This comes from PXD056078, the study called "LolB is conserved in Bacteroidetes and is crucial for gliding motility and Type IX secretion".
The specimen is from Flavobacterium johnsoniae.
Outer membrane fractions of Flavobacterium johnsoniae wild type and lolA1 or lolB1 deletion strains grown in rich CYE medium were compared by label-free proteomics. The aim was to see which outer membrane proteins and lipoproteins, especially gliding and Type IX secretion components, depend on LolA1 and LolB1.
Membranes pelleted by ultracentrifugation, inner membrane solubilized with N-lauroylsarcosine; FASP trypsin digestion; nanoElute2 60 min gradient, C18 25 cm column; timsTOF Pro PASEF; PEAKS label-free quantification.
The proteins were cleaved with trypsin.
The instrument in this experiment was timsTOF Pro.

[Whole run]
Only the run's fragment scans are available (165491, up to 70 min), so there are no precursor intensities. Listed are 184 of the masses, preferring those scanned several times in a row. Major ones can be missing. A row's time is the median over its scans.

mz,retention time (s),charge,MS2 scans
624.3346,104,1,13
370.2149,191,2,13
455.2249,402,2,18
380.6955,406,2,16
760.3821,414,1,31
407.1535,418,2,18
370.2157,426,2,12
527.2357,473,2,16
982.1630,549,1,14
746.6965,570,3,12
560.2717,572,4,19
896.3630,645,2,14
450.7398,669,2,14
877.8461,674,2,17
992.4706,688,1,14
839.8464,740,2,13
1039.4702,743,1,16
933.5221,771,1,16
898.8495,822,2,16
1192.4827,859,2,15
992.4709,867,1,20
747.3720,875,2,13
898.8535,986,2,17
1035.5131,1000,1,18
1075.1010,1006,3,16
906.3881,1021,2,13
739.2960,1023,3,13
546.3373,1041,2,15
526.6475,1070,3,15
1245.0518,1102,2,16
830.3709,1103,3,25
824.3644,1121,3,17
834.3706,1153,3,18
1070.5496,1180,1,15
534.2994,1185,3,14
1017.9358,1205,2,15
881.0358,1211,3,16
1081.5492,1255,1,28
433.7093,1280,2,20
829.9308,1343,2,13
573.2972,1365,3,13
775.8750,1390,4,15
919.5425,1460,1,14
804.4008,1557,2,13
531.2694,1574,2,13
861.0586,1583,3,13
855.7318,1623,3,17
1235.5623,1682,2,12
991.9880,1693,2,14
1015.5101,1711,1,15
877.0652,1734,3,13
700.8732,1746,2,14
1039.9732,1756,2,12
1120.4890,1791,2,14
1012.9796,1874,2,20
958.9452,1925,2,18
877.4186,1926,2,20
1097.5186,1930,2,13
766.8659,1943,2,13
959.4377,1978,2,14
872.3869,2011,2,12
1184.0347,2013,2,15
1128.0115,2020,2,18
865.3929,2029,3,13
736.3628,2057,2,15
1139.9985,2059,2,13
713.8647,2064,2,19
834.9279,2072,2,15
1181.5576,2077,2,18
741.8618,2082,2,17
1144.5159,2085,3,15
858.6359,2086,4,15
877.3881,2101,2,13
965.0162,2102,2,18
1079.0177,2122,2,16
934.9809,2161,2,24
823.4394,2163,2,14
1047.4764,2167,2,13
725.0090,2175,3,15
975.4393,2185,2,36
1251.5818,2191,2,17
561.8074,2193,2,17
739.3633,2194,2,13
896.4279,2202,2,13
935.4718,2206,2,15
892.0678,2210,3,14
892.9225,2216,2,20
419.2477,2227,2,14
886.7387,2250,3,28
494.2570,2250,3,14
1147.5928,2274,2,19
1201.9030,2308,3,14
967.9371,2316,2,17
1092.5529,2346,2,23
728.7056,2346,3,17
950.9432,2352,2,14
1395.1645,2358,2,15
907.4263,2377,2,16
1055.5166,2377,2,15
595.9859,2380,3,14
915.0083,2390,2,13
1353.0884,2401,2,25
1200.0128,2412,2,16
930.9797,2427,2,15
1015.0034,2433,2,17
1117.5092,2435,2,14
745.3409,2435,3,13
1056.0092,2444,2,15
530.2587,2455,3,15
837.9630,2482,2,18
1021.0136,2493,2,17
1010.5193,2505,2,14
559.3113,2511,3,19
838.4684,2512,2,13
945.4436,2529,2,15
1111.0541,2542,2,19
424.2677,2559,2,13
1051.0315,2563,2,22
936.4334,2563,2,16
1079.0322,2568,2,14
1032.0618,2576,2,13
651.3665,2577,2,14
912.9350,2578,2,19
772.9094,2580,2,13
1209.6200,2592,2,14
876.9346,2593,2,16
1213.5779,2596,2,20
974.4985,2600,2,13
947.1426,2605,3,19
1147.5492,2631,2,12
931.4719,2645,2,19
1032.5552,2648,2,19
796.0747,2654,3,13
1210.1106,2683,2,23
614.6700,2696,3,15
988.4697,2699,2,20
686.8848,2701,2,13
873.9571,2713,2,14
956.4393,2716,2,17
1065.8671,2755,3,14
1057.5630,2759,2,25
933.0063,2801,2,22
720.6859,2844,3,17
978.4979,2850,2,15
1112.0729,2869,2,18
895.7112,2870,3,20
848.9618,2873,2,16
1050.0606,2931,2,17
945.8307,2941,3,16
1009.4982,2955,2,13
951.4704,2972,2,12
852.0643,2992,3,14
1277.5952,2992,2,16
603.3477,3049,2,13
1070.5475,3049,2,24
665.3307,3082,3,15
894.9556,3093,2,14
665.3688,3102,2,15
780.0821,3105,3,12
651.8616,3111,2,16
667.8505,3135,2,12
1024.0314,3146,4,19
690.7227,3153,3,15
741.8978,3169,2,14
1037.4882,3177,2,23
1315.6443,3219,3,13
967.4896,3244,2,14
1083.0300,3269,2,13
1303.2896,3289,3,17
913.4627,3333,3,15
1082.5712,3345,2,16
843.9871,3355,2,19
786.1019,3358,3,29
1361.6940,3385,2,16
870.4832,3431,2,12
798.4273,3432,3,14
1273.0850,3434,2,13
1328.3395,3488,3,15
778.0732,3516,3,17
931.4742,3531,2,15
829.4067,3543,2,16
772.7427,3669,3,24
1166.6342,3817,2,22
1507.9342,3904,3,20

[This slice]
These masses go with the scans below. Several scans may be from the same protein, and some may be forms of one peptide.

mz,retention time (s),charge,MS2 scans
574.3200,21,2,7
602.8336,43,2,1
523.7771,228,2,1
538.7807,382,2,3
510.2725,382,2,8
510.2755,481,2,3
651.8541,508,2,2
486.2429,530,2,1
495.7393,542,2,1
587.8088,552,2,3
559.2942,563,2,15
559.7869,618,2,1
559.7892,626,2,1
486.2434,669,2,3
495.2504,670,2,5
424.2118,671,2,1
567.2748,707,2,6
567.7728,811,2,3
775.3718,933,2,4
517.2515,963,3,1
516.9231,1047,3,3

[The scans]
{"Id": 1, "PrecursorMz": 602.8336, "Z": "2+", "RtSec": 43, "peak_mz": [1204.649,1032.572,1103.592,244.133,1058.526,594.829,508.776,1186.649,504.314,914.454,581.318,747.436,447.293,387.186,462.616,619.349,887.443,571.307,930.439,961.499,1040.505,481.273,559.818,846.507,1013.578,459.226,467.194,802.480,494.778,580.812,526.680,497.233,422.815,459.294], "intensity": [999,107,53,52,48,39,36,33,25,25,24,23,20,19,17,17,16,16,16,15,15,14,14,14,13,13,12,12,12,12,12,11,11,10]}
Leading candidate: TAADVKDATK(+57.02)K
Certainty: uncertain, 60%
Competing matches: TAADVK(+57.02)DATKK, outside chance, 5%
The fragments leave the site open.
Source protein: Late embryogenesis abundant protein (SAMN05444388_101126, A0A1M6RQP1), if the peptide is right
Marked peaks, taking the likeliest candidate:
| m/z | ion |
|---|---|
| 504.31 | y4 |
| 619.35 | y5 |
| 747.44 | y6 |
| 846.51 | y7 |
| 481.27 | y8++ |
| 1032.57 | y9 |
| 1103.59 | y10 |
| 244.13 | b3 |
| 1204.65 | prec |

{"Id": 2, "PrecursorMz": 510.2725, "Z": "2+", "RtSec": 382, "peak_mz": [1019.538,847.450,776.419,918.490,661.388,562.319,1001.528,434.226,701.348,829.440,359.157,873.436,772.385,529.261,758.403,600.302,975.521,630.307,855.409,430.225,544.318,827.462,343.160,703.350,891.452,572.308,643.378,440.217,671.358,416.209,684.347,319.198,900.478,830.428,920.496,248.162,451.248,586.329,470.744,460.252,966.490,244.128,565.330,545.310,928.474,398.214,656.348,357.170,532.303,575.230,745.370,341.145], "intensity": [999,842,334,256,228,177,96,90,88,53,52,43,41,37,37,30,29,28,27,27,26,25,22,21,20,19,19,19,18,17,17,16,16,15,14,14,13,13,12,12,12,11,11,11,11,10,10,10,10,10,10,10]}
Leading candidate: TAADVKDATK
Certainty: secure, 99%
Source protein: Late embryogenesis abundant protein (SAMN05444388_101126, A0A1M6RQP1)
Marked peaks:
| m/z | ion |
|---|---|
| 248.16 | y2 |
| 319.20 | y3 |
| 434.23 | y4 |
| 562.32 | y5 |
| 661.39 | y6 |
| 776.42 | y7 |
| 847.45 | y8 |
| 918.49 | y9 |
| 244.13 | b3 |
| 359.16 | b4 |
| 586.33 | b6 |
| 701.35 | b7 |
| 772.39 | b8 |
| 873.44 | b9 |
| 416.21 | y4-H2O |
| 544.32 | y5-H2O |
| 643.38 | y6-H2O |
| 758.40 | y7-H2O |
| 829.44 | y8-H2O |
| 830.43 | y8-NH3 |
| 900.48 | y9-H2O |
| 341.15 | b4-H2O |
| 440.22 | b5-H2O |
| 855.41 | b9-H2O |
| 1019.54 | prec |

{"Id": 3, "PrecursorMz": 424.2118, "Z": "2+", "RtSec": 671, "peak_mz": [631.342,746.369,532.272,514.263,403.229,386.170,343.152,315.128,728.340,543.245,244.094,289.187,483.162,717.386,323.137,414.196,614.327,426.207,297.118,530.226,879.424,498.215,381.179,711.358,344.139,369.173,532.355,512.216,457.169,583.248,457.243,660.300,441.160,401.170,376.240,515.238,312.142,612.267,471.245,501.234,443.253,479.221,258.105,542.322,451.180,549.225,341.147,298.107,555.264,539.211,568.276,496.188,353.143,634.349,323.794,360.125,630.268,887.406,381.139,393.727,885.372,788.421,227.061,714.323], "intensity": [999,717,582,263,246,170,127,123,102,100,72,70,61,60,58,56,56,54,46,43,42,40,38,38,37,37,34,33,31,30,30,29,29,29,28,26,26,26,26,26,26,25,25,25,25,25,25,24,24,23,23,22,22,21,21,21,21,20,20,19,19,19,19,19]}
Leading candidate: TDVENAAK
Certainty: secure, 99%
Source protein: Late embryogenesis abundant protein (SAMN05444388_101126, A0A1M6RQP1)
Marked peaks:
| m/z | ion |
|---|---|
| 289.19 | y3 |
| 403.23 | y4 |
| 532.27 | y5 |
| 631.34 | y6 |
| 746.37 | y7 |
| 630.27 | b6 |
| 514.26 | y5-H2O |
| 612.27 | b6-H2O |
| 244.09 | int. EN |
| 297.12 | int. ENA-H2O |
| 315.13 | int. ENA |
| 386.17 | int. ENAA |
| 414.20 | int. VENA |

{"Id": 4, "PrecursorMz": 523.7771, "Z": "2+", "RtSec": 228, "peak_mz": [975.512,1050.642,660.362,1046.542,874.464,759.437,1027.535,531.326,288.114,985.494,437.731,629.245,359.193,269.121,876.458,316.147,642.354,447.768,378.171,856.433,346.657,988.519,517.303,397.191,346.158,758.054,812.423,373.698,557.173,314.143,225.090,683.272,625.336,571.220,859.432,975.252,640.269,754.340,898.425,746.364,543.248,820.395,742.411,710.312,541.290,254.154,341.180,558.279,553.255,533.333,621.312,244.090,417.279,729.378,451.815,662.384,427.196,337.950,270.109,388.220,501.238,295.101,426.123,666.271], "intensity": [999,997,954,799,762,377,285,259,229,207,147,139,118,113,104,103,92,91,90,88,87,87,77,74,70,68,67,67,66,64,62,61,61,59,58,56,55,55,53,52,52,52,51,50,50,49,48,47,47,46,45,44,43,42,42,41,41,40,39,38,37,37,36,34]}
Leading candidate: ATDVENAAKK
Certainty: secure, 99%
Source protein: Late embryogenesis abundant protein (SAMN05444388_101126, A0A1M6RQP1)
Marked peaks:
| m/z | ion |
|---|---|
| 417.28 | y4 |
| 531.33 | y5 |
| 660.36 | y6 |
| 759.44 | y7 |
| 874.46 | y8 |
| 437.73 | y8++ |
| 975.51 | y9 |
| 288.11 | b3 |
| 642.35 | y6-H2O |
| 742.41 | y7-NH3 |
| 270.11 | b3-H2O |
| 754.34 | b8-H2O |
| 1046.54 | prec |
| 244.09 | int. EN |
| 316.15 | int. TDV |

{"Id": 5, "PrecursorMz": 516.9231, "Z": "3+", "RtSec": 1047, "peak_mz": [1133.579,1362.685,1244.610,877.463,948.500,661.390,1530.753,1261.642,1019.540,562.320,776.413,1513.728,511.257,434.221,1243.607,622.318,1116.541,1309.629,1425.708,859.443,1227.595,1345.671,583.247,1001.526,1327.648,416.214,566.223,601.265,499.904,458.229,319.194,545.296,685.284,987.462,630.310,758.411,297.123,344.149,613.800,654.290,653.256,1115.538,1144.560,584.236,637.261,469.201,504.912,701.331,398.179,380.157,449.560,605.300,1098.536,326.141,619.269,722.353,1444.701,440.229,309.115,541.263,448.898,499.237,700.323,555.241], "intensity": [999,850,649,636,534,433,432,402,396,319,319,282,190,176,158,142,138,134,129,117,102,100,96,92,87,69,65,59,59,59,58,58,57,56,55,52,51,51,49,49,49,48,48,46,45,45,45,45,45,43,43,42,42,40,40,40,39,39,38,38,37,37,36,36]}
Leading candidate: DATQNAATDVKDATK
Certainty: secure, 99%
Source protein: Late embryogenesis abundant protein (SAMN05444388_101126, A0A1M6RQP1)
Marked peaks:
| m/z | ion |
|---|---|
| 319.19 | y3 |
| 434.22 | y4 |
| 562.32 | y5 |
| 661.39 | y6 |
| 776.41 | y7 |
| 877.46 | y8 |
| 948.50 | y9 |
| 1019.54 | y10 |
| 1133.58 | y11 |
| 1261.64 | y12 |
| 1362.69 | y13 |
| 601.27 | b6 |
| 1115.54 | b11 |
| 416.21 | y4-H2O |
| 545.30 | y5-NH3 |
| 758.41 | y7-H2O |
| 859.44 | y8-H2O |
| 1001.53 | y10-H2O |
| 1116.54 | y11-NH3 |
| 1244.61 | y12-NH3 |
| 622.32 | y12-H2O++ |
| 1345.67 | y13-NH3 |
| 583.25 | b6-H2O |
| 584.24 | b6-NH3 |
| 654.29 | b7-H2O |

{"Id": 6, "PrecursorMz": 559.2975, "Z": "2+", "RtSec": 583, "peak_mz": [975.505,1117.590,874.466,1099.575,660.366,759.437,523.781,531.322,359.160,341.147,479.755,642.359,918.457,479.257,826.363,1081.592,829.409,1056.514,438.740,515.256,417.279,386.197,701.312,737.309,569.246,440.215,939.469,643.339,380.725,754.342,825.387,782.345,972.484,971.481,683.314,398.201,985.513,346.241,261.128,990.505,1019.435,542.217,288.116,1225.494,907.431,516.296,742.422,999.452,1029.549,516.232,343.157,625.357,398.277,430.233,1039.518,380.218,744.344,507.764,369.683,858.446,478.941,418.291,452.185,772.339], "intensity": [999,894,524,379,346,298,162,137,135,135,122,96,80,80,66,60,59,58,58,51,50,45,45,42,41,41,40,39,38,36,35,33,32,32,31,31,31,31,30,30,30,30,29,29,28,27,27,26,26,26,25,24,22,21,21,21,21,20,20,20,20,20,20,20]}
Against scan 4, the neutral mass is about 71.04 Da heavier. Recurring here: scan 4's y4, y5, y6, y7, y8 and y9. Moved by the same mass: scan 4's b3 to 359.16 (b4 here).
Leading candidate: AATDVENAAKK
Certainty: secure, 99%
Source protein: Late embryogenesis abundant protein (SAMN05444388_101126, A0A1M6RQP1)
Marked peaks:
| m/z | ion |
|---|---|
| 346.24 | y3 |
| 417.28 | y4 |
| 531.32 | y5 |
| 660.37 | y6 |
| 759.44 | y7 |
| 380.22 | y7++ |
| 874.47 | y8 |
| 975.51 | y9 |
| 523.78 | y10++ |
| 359.16 | b4 |
| 701.31 | b7 |
| 772.34 | b8 |
| 971.48 | b10 |
| 642.36 | y6-H2O |
| 643.34 | y6-NH3 |
| 742.42 | y7-NH3 |
| 479.26 | y9-H2O++ |
| 479.76 | y9-NH3++ |
| 515.26 | y10-NH3++ |
| 341.15 | b4-H2O |
| 440.22 | b5-H2O |
| 569.25 | b6-H2O |
| 754.34 | b8-H2O |
| 825.39 | b9-H2O |
| 826.36 | b9-NH3 |
| 1117.59 | prec |
| 288.12 | int. ATD |
| 972.48 | b10 13C |

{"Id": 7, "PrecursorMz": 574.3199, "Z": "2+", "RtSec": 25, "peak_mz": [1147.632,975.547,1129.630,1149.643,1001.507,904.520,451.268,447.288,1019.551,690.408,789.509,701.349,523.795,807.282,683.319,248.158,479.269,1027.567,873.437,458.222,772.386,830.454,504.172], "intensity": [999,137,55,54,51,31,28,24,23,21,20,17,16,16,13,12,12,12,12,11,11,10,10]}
Compared with scan 2, the neutral mass is about 128.09 Da heavier. The peaks in common include that scan's b7, b8 and b9. Moved by the same mass: that scan's y3 to 447.29 (y4 here), y5 to 690.41 (y6 here), y7 to 904.52 (y8 here), y8 to 975.55 (y9 here).
Leading candidate: TAADVKDATKK
Certainty: secure, 99%
Source protein: Late embryogenesis abundant protein (SAMN05444388_101126, A0A1M6RQP1)
Marked peaks:
| m/z | ion |
|---|---|
| 447.29 | y4 |
| 690.41 | y6 |
| 904.52 | y8 |
| 975.55 | y9 |
| 523.80 | y10++ |
| 458.22 | b5 |
| 701.35 | b7 |
| 772.39 | b8 |
| 873.44 | b9 |
| 1001.51 | b10 |
| 479.27 | y9-H2O++ |
| 1147.63 | prec |

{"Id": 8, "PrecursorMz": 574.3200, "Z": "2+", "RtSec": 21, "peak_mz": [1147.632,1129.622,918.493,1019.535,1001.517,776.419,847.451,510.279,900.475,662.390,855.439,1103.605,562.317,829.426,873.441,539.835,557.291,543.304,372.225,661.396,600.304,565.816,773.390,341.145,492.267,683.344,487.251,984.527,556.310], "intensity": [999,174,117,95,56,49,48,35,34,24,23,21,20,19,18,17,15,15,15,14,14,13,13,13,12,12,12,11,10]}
Against scan 2, this peptide measures about 128.10 Da heavier. Recurring here: scan 2's y5, y6, y7, y8 and y9. Shifted by that mass: scan 2's b3 to 372.23 (b4 here), b4 to 487.25 (b5 here), b7 to 829.43 (b8 here), b8 to 900.48 (b9 here), b9 to 1001.52 (b10 here).
Leading candidate: KTAADVKDATK
Certainty: secure, 99%
Source protein: Late embryogenesis abundant protein (SAMN05444388_101126, A0A1M6RQP1)
Marked peaks:
| m/z | ion |
|---|---|
| 562.32 | y5 |
| 661.40 | y6 |
| 776.42 | y7 |
| 847.45 | y8 |
| 918.49 | y9 |
| 1019.54 | y10 |
| 510.28 | y10++ |
| 372.23 | b4 |
| 487.25 | b5 |
| 829.43 | b8 |
| 900.48 | b9 |
| 1001.52 | b10 |
| 492.27 | b10-H2O++ |
| 565.82 | prec-NH3++ |
| 1147.63 | prec |

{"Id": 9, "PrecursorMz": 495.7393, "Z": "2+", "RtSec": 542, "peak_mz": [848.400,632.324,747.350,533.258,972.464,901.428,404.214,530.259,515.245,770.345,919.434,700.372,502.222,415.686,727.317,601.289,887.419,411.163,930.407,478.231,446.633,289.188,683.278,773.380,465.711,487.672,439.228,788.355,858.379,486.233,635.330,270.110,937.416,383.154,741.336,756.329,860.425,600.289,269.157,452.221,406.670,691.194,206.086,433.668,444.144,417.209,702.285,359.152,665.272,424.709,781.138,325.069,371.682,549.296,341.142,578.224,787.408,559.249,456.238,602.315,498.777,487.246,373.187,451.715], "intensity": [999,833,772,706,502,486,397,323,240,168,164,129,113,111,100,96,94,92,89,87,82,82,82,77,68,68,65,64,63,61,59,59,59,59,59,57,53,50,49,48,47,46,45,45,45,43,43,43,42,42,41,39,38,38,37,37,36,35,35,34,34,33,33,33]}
Compared with scan 6, the neutral mass is about 127.12 Da lighter. Recurring here: that scan's b4. Moved by the same mass: scan 6's y5 to 404.21 (y4 here), y6 to 533.26 (y5 here), y7 to 632.32 (y6 here), y8 to 747.35 (y7 here), y9 to 848.40 (y8 here).
Leading candidate: AATDVEN(+0.98)AAK
Certainty: secure, 99%
Source protein: Late embryogenesis abundant protein (SAMN05444388_101126, A0A1M6RQP1)
Marked peaks:
| m/z | ion |
|---|---|
| 289.19 | y3 |
| 404.21 | y4 |
| 533.26 | y5 |
| 632.32 | y6 |
| 747.35 | y7 |
| 848.40 | y8 |
| 424.71 | y8++ |
| 919.43 | y9 |
| 359.15 | b4 |
| 702.29 | b7 |
| 515.25 | y5-H2O |
| 901.43 | y9-H2O |
| 451.72 | y9-NH3++ |
| 341.14 | b4-H2O |

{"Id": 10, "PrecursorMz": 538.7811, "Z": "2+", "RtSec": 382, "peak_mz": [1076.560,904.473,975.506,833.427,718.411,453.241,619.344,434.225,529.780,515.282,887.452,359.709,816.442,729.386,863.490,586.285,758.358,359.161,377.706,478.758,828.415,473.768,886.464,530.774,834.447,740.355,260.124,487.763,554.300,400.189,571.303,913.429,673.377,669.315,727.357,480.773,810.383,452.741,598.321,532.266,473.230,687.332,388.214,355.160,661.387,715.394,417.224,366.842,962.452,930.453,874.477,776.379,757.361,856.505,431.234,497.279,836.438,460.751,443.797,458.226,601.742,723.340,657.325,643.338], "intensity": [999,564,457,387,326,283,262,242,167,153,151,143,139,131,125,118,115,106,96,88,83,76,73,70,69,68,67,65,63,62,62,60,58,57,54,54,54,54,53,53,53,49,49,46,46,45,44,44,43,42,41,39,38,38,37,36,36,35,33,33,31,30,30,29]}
Compared with scan 2, this peptide measures about 57.02 Da heavier. The peaks in common include scan 2's b4 and y4. Moved by the same mass: that scan's b6 to 643.34, b7 to 758.36, b9 to 930.45, y5 to 619.34, y6 to 718.41.
Leading candidate: TAADVK(+57.02)DATK
Certainty: probable, 90%
Source protein: Late embryogenesis abundant protein (SAMN05444388_101126, A0A1M6RQP1)
Marked peaks:
| m/z | ion |
|---|---|
| 434.23 | y4 |
| 619.34 | y5 |
| 718.41 | y6 |
| 359.71 | y6++ |
| 833.43 | y7 |
| 417.22 | y7++ |
| 904.47 | y8 |
| 452.74 | y8++ |
| 975.51 | y9 |
| 359.16 | b4 |
| 458.23 | b5 |
| 643.34 | b6 |
| 758.36 | b7 |
| 930.45 | b9 |
| 886.46 | y8-H2O |
| 887.45 | y8-NH3 |
| 740.36 | b7-H2O |
| 913.43 | b9-NH3 |
| 529.78 | prec-H2O++ |
| 1076.56 | prec |

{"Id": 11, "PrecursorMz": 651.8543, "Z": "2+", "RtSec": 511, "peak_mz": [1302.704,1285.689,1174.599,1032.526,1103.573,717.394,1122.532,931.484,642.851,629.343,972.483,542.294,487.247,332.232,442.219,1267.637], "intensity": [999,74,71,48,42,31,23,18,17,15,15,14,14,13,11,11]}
Leading candidate: KAATDVENAAK(+57.02)K
Certainty: favoured, 70%
Competing matches: KAATDVENAAKK(+57.02), outside chance, 5%
The fragments leave the site open.
Source protein: Late embryogenesis abundant protein (SAMN05444388_101126, A0A1M6RQP1), if the peptide is right
Marked peaks, taking the likeliest candidate:
| m/z | ion |
|---|---|
| 332.23 | y2 |
| 717.39 | y6 |
| 931.48 | y8 |
| 1032.53 | y9 |
| 1103.57 | y10 |
| 1174.60 | y11 |
| 487.25 | b5 |
| 442.22 | b9-NH3++ |
| 642.85 | prec-H2O++ |
| 1302.70 | prec |

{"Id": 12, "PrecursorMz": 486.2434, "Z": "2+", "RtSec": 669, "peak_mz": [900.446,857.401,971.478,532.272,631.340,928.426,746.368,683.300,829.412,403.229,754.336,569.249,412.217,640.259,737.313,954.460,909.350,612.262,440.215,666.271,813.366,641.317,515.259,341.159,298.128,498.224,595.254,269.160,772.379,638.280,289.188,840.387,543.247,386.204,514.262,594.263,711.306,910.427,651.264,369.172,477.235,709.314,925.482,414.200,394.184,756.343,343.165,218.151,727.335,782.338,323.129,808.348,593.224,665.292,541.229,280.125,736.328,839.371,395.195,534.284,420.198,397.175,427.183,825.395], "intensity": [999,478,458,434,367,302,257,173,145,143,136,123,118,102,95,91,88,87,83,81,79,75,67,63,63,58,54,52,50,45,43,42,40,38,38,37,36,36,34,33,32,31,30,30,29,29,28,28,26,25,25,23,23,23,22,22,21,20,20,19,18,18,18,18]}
Relative to scan 9, the neutral mass is about 18.99 Da lighter. Recurring here: scan 9's y3. Shifted by that mass: that scan's b7 to 683.30, y8 to 829.41, y9 to 900.45.
Leading candidate: AAT(-18.01)DVENAAK
Certainty: probable, 90%
Source protein: Late embryogenesis abundant protein (SAMN05444388_101126, A0A1M6RQP1)
Marked peaks:
| m/z | ion |
|---|---|
| 218.15 | y2 |
| 289.19 | y3 |
| 403.23 | y4 |
| 532.27 | y5 |
| 631.34 | y6 |
| 746.37 | y7 |
| 829.41 | y8 |
| 900.45 | y9 |
| 440.22 | b5 |
| 569.25 | b6 |
| 683.30 | b7 |
| 754.34 | b8 |
| 386.20 | y4-NH3 |
| 514.26 | y5-H2O |
| 665.29 | b7-H2O |
| 666.27 | b7-NH3 |
| 736.33 | b8-H2O |
| 737.31 | b8-NH3 |
| 808.35 | b9-NH3 |
| 412.22 | a5 |
| 477.24 | prec-H2O++ |
| 971.48 | prec |
| 414.20 | int. VENA |
| 427.18 | int. T(-18.01)DVE |

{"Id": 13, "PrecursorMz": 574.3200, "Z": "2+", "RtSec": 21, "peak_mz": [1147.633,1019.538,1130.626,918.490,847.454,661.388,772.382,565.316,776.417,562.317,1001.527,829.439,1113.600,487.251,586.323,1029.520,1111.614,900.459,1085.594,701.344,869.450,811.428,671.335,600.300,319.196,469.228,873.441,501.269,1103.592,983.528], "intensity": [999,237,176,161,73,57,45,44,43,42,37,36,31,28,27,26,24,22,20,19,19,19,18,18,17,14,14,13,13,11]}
Same precursor as scan 8 and at about the same time. Shared peaks include scan 8's b8, b10, y5, y6, y7, y8, y9 and y10.
Leading candidate: KTAADVKDATK
Certainty: secure, 99%
Source protein: Late embryogenesis abundant protein (SAMN05444388_101126, A0A1M6RQP1)
Marked peaks:
| m/z | ion |
|---|---|
| 319.20 | y3 |
| 562.32 | y5 |
| 661.39 | y6 |
| 776.42 | y7 |
| 847.45 | y8 |
| 918.49 | y9 |
| 1019.54 | y10 |
| 487.25 | b5 |
| 586.32 | b6 |
| 829.44 | b8 |
| 1001.53 | b10 |
| 501.27 | b10++ |
| 811.43 | b8-H2O |
| 565.32 | prec-H2O++ |
| 1147.63 | prec |

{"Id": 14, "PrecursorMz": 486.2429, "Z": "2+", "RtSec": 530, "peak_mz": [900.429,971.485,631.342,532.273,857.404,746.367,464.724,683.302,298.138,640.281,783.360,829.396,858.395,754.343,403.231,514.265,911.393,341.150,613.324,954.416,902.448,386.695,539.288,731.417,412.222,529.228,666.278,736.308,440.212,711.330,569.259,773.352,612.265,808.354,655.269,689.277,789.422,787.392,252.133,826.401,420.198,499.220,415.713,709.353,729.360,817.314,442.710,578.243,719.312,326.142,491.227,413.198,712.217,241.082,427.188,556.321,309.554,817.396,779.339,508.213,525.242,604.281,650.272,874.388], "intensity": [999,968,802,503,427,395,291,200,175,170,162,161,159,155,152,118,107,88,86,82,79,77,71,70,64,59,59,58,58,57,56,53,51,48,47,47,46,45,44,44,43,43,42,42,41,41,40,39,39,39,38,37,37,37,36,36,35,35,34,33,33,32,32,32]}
Same precursor as scan 12, but 2 min earlier. The peaks in common include scan 12's b7, b8, y4, y5, y6, y7, y8 and y9.
Leading candidate: AAT(-18.01)DVENAAK
Certainty: probable, 90%
Source protein: Late embryogenesis abundant protein (SAMN05444388_101126, A0A1M6RQP1)
Marked peaks:
| m/z | ion |
|---|---|
| 403.23 | y4 |
| 532.27 | y5 |
| 631.34 | y6 |
| 746.37 | y7 |
| 829.40 | y8 |
| 900.43 | y9 |
| 341.15 | b4 |
| 440.21 | b5 |
| 569.26 | b6 |
| 683.30 | b7 |
| 754.34 | b8 |
| 514.27 | y5-H2O |
| 613.32 | y6-H2O |
| 666.28 | b7-NH3 |
| 808.35 | b9-NH3 |
| 412.22 | a5 |
| 971.49 | prec |
| 298.14 | int. T(-18.01)DV |

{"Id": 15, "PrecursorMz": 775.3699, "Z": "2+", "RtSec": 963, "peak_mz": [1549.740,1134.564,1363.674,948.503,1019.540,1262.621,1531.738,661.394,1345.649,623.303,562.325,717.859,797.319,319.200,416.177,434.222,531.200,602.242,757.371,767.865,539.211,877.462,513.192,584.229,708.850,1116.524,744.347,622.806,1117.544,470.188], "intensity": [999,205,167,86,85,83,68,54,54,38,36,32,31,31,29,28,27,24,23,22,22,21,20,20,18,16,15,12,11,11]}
Compared with scan 5, this peptide measures about 0.98 Da heavier. The peaks in common include scan 5's y3, y4, y5, y6, y8, y9 and y10. Moved by the same mass: scan 5's b6 to 602.24, b11 to 1116.52, y11 to 1134.56, y12 to 1262.62, y13 to 1363.67.
Leading candidate: DATQN(+0.98)AATDVKDATK
Certainty: secure, 99%
Source protein: Late embryogenesis abundant protein (SAMN05444388_101126, A0A1M6RQP1)
Marked peaks:
| m/z | ion |
|---|---|
| 319.20 | y3 |
| 434.22 | y4 |
| 562.33 | y5 |
| 661.39 | y6 |
| 877.46 | y8 |
| 948.50 | y9 |
| 1019.54 | y10 |
| 1134.56 | y11 |
| 1262.62 | y12 |
| 1363.67 | y13 |
| 717.86 | y14++ |
| 416.18 | b4 |
| 531.20 | b5 |
| 602.24 | b6 |
| 1116.52 | b11 |
| 1117.54 | y11-NH3 |
| 622.81 | y12-H2O++ |
| 623.30 | y12-NH3++ |
| 1345.65 | y13-H2O |
| 708.85 | y14-H2O++ |
| 513.19 | b5-H2O |
| 584.23 | b6-H2O |
| 1549.74 | prec |

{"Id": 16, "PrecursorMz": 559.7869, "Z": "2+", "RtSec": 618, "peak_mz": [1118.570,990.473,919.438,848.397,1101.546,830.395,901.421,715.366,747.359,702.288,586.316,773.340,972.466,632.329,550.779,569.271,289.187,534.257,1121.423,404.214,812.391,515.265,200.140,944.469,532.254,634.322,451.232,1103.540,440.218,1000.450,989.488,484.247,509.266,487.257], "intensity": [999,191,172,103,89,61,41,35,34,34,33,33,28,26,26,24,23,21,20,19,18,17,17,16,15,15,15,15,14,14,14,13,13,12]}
Compared with scan 9, the neutral mass is about 128.10 Da heavier. Shared peaks include that scan's y3, y4, y6, y7, y8 and y9. Shifted by that mass: scan 9's b4 to 487.26 (b5 here), b7 to 830.40 (b8 here).
Leading candidate: KAATDVEN(+0.98)AAK
Certainty: secure, 99%
Source protein: Late embryogenesis abundant protein (SAMN05444388_101126, A0A1M6RQP1)
Marked peaks:
| m/z | ion |
|---|---|
| 289.19 | y3 |
| 404.21 | y4 |
| 632.33 | y6 |
| 747.36 | y7 |
| 848.40 | y8 |
| 919.44 | y9 |
| 990.47 | y10 |
| 200.14 | b2 |
| 487.26 | b5 |
| 586.32 | b6 |
| 715.37 | b7 |
| 830.40 | b8 |
| 901.42 | b9 |
| 972.47 | b10 |
| 812.39 | b8-H2O |
| 944.47 | a10 |
| 550.78 | prec-H2O++ |
| 1118.57 | prec |

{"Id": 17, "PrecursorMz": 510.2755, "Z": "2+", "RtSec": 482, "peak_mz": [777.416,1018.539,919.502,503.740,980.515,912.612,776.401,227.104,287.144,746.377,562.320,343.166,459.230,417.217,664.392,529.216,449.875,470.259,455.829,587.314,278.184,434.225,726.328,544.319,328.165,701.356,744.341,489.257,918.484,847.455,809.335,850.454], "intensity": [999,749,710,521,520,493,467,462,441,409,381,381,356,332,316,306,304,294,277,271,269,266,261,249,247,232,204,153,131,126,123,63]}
The same precursor as scan 2, but 2 min later. Recurring here: that scan's b7, y4, y5, y7, y8 and y9.
Leading candidate: TAADVKDATK
Certainty: secure, 99%
Source protein: Late embryogenesis abundant protein (SAMN05444388_101126, A0A1M6RQP1)
Marked peaks:
| m/z | ion |
|---|---|
| 434.23 | y4 |
| 562.32 | y5 |
| 776.40 | y7 |
| 847.46 | y8 |
| 918.48 | y9 |
| 701.36 | b7 |
| 544.32 | y5-H2O |

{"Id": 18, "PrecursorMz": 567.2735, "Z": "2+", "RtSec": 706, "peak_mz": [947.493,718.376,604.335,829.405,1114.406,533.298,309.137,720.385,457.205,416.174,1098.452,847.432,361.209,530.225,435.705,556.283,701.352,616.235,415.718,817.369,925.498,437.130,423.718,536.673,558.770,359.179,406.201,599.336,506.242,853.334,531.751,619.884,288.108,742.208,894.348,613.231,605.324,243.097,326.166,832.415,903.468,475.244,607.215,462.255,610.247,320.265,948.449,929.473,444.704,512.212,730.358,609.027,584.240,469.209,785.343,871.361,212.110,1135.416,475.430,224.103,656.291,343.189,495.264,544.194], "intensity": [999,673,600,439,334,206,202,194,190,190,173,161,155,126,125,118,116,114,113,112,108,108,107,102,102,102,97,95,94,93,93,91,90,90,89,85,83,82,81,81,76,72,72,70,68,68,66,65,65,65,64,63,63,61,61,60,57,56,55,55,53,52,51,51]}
Compared with scan 5, the neutral mass is about 415.22 Da lighter. Shifted by that mass: that scan's y8 to 462.26 (y4 here), y9 to 533.30 (y5 here), y10 to 604.34 (y6 here), y11 to 718.38 (y7 here).
Leading candidate: DATQNAATDVK
Certainty: secure, 99%
Source protein: Late embryogenesis abundant protein (SAMN05444388_101126, A0A1M6RQP1)
Marked peaks:
| m/z | ion |
|---|---|
| 361.21 | y3 |
| 462.26 | y4 |
| 533.30 | y5 |
| 604.34 | y6 |
| 718.38 | y7 |
| 423.72 | y8++ |
| 947.49 | y9 |
| 416.17 | b4 |
| 530.23 | b5 |
| 701.35 | y7-NH3 |
| 829.41 | y8-NH3 |
| 929.47 | y9-H2O |
| 512.21 | b5-H2O |
| 584.24 | b6-NH3 |
| 558.77 | prec-NH3++ |

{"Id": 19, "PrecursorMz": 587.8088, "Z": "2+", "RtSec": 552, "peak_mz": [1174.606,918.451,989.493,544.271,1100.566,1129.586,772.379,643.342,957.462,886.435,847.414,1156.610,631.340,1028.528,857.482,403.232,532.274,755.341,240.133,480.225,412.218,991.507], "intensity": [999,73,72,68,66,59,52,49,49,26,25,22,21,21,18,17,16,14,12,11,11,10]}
Relative to scan 3, this peptide measures about 327.19 Da heavier. Shared peaks include scan 3's y4, y5 and y6. Shifted by that mass: scan 3's b6 to 957.46 (b9 here).
Leading candidate: K(+57.02)AATDVENAAK
Certainty: favoured, 70%
Competing matches: (+57.02)-KAATDVENAAK, outside chance, 15%
The fragments leave the site open.
Source protein: Late embryogenesis abundant protein (SAMN05444388_101126, A0A1M6RQP1)
Marked peaks, taking the likeliest candidate:
| m/z | ion |
|---|---|
| 403.23 | y4 |
| 532.27 | y5 |
| 631.34 | y6 |
| 847.41 | y8 |
| 918.45 | y9 |
| 989.49 | y10 |
| 544.27 | b5 |
| 643.34 | b6 |
| 772.38 | b7 |
| 886.44 | b8 |
| 957.46 | b9 |
| 240.13 | b2-NH3 |
| 412.22 | b4-NH3 |
| 1174.61 | prec |

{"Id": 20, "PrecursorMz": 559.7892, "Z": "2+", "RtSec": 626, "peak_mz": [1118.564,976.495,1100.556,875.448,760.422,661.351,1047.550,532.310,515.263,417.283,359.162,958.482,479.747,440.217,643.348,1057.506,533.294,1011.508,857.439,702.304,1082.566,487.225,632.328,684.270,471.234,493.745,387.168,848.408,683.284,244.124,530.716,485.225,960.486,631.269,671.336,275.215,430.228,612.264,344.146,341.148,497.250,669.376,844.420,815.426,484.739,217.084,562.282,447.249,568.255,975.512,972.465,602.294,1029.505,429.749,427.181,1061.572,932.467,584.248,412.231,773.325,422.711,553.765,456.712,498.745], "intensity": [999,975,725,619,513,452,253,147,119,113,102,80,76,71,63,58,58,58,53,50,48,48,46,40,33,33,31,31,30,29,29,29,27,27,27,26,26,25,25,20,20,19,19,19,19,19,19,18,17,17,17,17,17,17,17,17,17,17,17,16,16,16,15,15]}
Relative to scan 6, the neutral mass is about 0.98 Da heavier. The peaks in common include that scan's y4. Shifted by that mass: scan 6's b8 to 773.33, b10 to 972.47, y5 to 532.31, y6 to 661.35, y7 to 760.42.
Leading candidate: AATDVEN(+0.98)AAKK
Certainty: secure, 99%
Source protein: Late embryogenesis abundant protein (SAMN05444388_101126, A0A1M6RQP1)
Marked peaks:
| m/z | ion |
|---|---|
| 417.28 | y4 |
| 532.31 | y5 |
| 661.35 | y6 |
| 760.42 | y7 |
| 875.45 | y8 |
| 976.50 | y9 |
| 773.33 | b8 |
| 972.47 | b10 |
| 643.35 | y6-H2O |
| 857.44 | y8-H2O |
| 958.48 | y9-H2O |
| 479.75 | y9-H2O++ |
| 515.26 | y10-H2O++ |
| 341.15 | b4-H2O |
| 440.22 | b5-H2O |
| 1118.56 | prec |
| 217.08 | int. TD |
| 344.15 | int. DVE |

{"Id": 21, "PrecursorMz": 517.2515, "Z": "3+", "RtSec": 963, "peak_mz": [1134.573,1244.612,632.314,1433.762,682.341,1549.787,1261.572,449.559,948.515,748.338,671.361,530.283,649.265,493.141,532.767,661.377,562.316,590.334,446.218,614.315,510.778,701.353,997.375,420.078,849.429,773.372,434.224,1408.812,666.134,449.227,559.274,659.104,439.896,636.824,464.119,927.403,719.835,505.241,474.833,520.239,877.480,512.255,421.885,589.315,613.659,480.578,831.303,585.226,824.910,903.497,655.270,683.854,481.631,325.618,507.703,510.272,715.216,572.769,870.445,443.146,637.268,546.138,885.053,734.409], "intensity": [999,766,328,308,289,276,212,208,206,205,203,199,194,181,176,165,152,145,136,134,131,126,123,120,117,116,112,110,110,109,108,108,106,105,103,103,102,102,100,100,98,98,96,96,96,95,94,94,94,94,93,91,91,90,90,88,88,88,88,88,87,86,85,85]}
The same neutral mass as scan 15, in a different charge state and at about the same time. Recurring here: that scan's y4, y5, y8, y9 and y11.
Leading candidate: DATQN(+0.98)AATDVKDATK
Certainty: favoured, 75%
Competing matches: DATQ(+0.98)NAATDVKDATK, outside chance, 20%
The fragments leave the site open.
Source protein: Late embryogenesis abundant protein (SAMN05444388_101126, A0A1M6RQP1)
Marked peaks, taking the likeliest candidate:
| m/z | ion |
|---|---|
| 434.22 | y4 |
| 562.32 | y5 |
| 661.38 | y6 |
| 877.48 | y8 |
| 948.52 | y9 |
| 510.27 | y10++ |
| 1134.57 | y11 |
| 682.34 | y13++ |
| 559.27 | y11-NH3++ |
| 1244.61 | y12-H2O |
| 585.23 | b6-NH3 |
| 655.27 | b7-H2O |

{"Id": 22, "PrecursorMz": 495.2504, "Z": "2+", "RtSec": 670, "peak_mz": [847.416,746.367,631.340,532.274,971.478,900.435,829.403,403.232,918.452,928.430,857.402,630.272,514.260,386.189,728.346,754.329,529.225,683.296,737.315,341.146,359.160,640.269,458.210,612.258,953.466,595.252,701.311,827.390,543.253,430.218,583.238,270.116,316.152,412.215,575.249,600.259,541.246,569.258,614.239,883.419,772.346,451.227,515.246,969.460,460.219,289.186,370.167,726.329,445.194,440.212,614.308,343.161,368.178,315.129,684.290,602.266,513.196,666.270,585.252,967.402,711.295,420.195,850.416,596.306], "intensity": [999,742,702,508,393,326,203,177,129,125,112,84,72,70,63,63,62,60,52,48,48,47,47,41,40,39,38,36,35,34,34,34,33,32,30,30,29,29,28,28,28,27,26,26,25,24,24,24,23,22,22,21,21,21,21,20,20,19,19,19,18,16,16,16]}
Compared with scan 9, this peptide measures about 0.98 Da lighter. Recurring here: that scan's b4 and y3. Moved by the same mass: that scan's b7 to 701.31, y4 to 403.23, y5 to 532.27, y6 to 631.34, y7 to 746.37.
Leading candidate: AATDVENAAK
Certainty: secure, 99%
Source protein: Late embryogenesis abundant protein (SAMN05444388_101126, A0A1M6RQP1)
Marked peaks:
| m/z | ion |
|---|---|
| 289.19 | y3 |
| 403.23 | y4 |
| 532.27 | y5 |
| 631.34 | y6 |
| 746.37 | y7 |
| 847.42 | y8 |
| 918.45 | y9 |
| 359.16 | b4 |
| 701.31 | b7 |
| 772.35 | b8 |
| 514.26 | y5-H2O |
| 515.25 | y5-NH3 |
| 614.31 | y6-NH3 |
| 829.40 | y8-H2O |
| 900.44 | y9-H2O |
| 341.15 | b4-H2O |
| 440.21 | b5-H2O |
| 569.26 | b6-H2O |
| 683.30 | b7-H2O |
| 684.29 | b7-NH3 |
| 754.33 | b8-H2O |
| 315.13 | int. ENA |
| 316.15 | int. TDV |
| 343.16 | int. VEN |
| 445.19 | int. TDVE |

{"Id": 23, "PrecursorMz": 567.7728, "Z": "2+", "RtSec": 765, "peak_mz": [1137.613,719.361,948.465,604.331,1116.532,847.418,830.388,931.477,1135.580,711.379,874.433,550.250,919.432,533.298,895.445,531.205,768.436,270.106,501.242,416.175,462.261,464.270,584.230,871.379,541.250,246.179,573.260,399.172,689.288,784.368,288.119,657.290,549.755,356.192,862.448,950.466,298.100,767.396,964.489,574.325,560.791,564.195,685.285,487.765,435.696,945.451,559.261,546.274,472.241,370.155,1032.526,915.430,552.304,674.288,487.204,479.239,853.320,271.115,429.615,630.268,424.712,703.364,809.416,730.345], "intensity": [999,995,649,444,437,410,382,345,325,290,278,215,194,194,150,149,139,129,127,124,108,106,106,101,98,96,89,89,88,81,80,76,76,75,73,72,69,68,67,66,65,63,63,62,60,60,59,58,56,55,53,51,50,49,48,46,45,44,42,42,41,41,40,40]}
Relative to scan 18, the neutral mass is about 1.00 Da heavier. Recurring here: scan 18's b4, y4, y5 and y6. Shifted by that mass: scan 18's y7 to 719.36.
Leading candidate: DATQN(+0.98)AATDVK
Certainty: secure, 99%
Source protein: Late embryogenesis abundant protein (SAMN05444388_101126, A0A1M6RQP1)
Marked peaks:
| m/z | ion |
|---|---|
| 246.18 | y2 |
| 462.26 | y4 |
| 533.30 | y5 |
| 604.33 | y6 |
| 719.36 | y7 |
| 847.42 | y8 |
| 948.47 | y9 |
| 288.12 | b3 |
| 416.18 | b4 |
| 531.21 | b5 |
| 830.39 | y8-NH3 |
| 501.24 | y10-H2O++ |
| 270.11 | b3-H2O |
| 584.23 | b6-H2O |
| 559.26 | prec-NH3++ |

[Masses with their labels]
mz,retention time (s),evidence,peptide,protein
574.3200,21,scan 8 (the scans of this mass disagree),KTAADVKDATK,Late embryogenesis abundant protein (A0A1M6RQP1)
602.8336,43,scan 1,TAADVKDATK(+57.02)K (uncertain),"Late embryogenesis abundant protein (A0A1M6RQP1), if the peptide is right"
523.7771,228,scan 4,ATDVENAAKK,Late embryogenesis abundant protein (A0A1M6RQP1)
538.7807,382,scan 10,TAADVK(+57.02)DATK,Late embryogenesis abundant protein (A0A1M6RQP1)
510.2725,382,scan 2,TAADVKDATK,Late embryogenesis abundant protein (A0A1M6RQP1)
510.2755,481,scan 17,TAADVKDATK,Late embryogenesis abundant protein (A0A1M6RQP1)
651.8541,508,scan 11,KAATDVENAAK(+57.02)K (uncertain),"Late embryogenesis abundant protein (A0A1M6RQP1), if the peptide is right"
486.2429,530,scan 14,AAT(-18.01)DVENAAK,Late embryogenesis abundant protein (A0A1M6RQP1)
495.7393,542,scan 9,AATDVEN(+0.98)AAK,Late embryogenesis abundant protein (A0A1M6RQP1)
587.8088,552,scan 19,K(+57.02)AATDVENAAK (site uncertain),Late embryogenesis abundant protein (A0A1M6RQP1)
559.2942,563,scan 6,AATDVENAAKK,Late embryogenesis abundant protein (A0A1M6RQP1)
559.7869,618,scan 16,KAATDVEN(+0.98)AAK,Late embryogenesis abundant protein (A0A1M6RQP1)
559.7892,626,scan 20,AATDVEN(+0.98)AAKK,Late embryogenesis abundant protein (A0A1M6RQP1)
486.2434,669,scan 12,AAT(-18.01)DVENAAK,Late embryogenesis abundant protein (A0A1M6RQP1)
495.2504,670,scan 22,AATDVENAAK,Late embryogenesis abundant protein (A0A1M6RQP1)
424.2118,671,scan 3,TDVENAAK,Late embryogenesis abundant protein (A0A1M6RQP1)
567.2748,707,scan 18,DATQNAATDVK,Late embryogenesis abundant protein (A0A1M6RQP1)
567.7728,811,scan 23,DATQN(+0.98)AATDVK,Late embryogenesis abundant protein (A0A1M6RQP1)
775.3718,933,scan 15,DATQN(+0.98)AATDVKDATK,Late embryogenesis abundant protein (A0A1M6RQP1)
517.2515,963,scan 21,DATQN(+0.98)AATDVKDATK (site uncertain),Late embryogenesis abundant protein (A0A1M6RQP1)
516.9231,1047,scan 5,DATQNAATDVKDATK,Late embryogenesis abundant protein (A0A1M6RQP1)

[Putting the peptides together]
- Scans 2, 3, 4, 5, 6, 7, 8, 9, 10, 12, 13, 14, 15, 16, 17, 18, 19, 20, 21, 22 and 23: 10 peptides of Late embryogenesis abundant protein (SAMN05444388_101126, A0A1M6RQP1). These scans cover residues 66-103 of its 132 residues. Scans 1 and 11 may belong here too.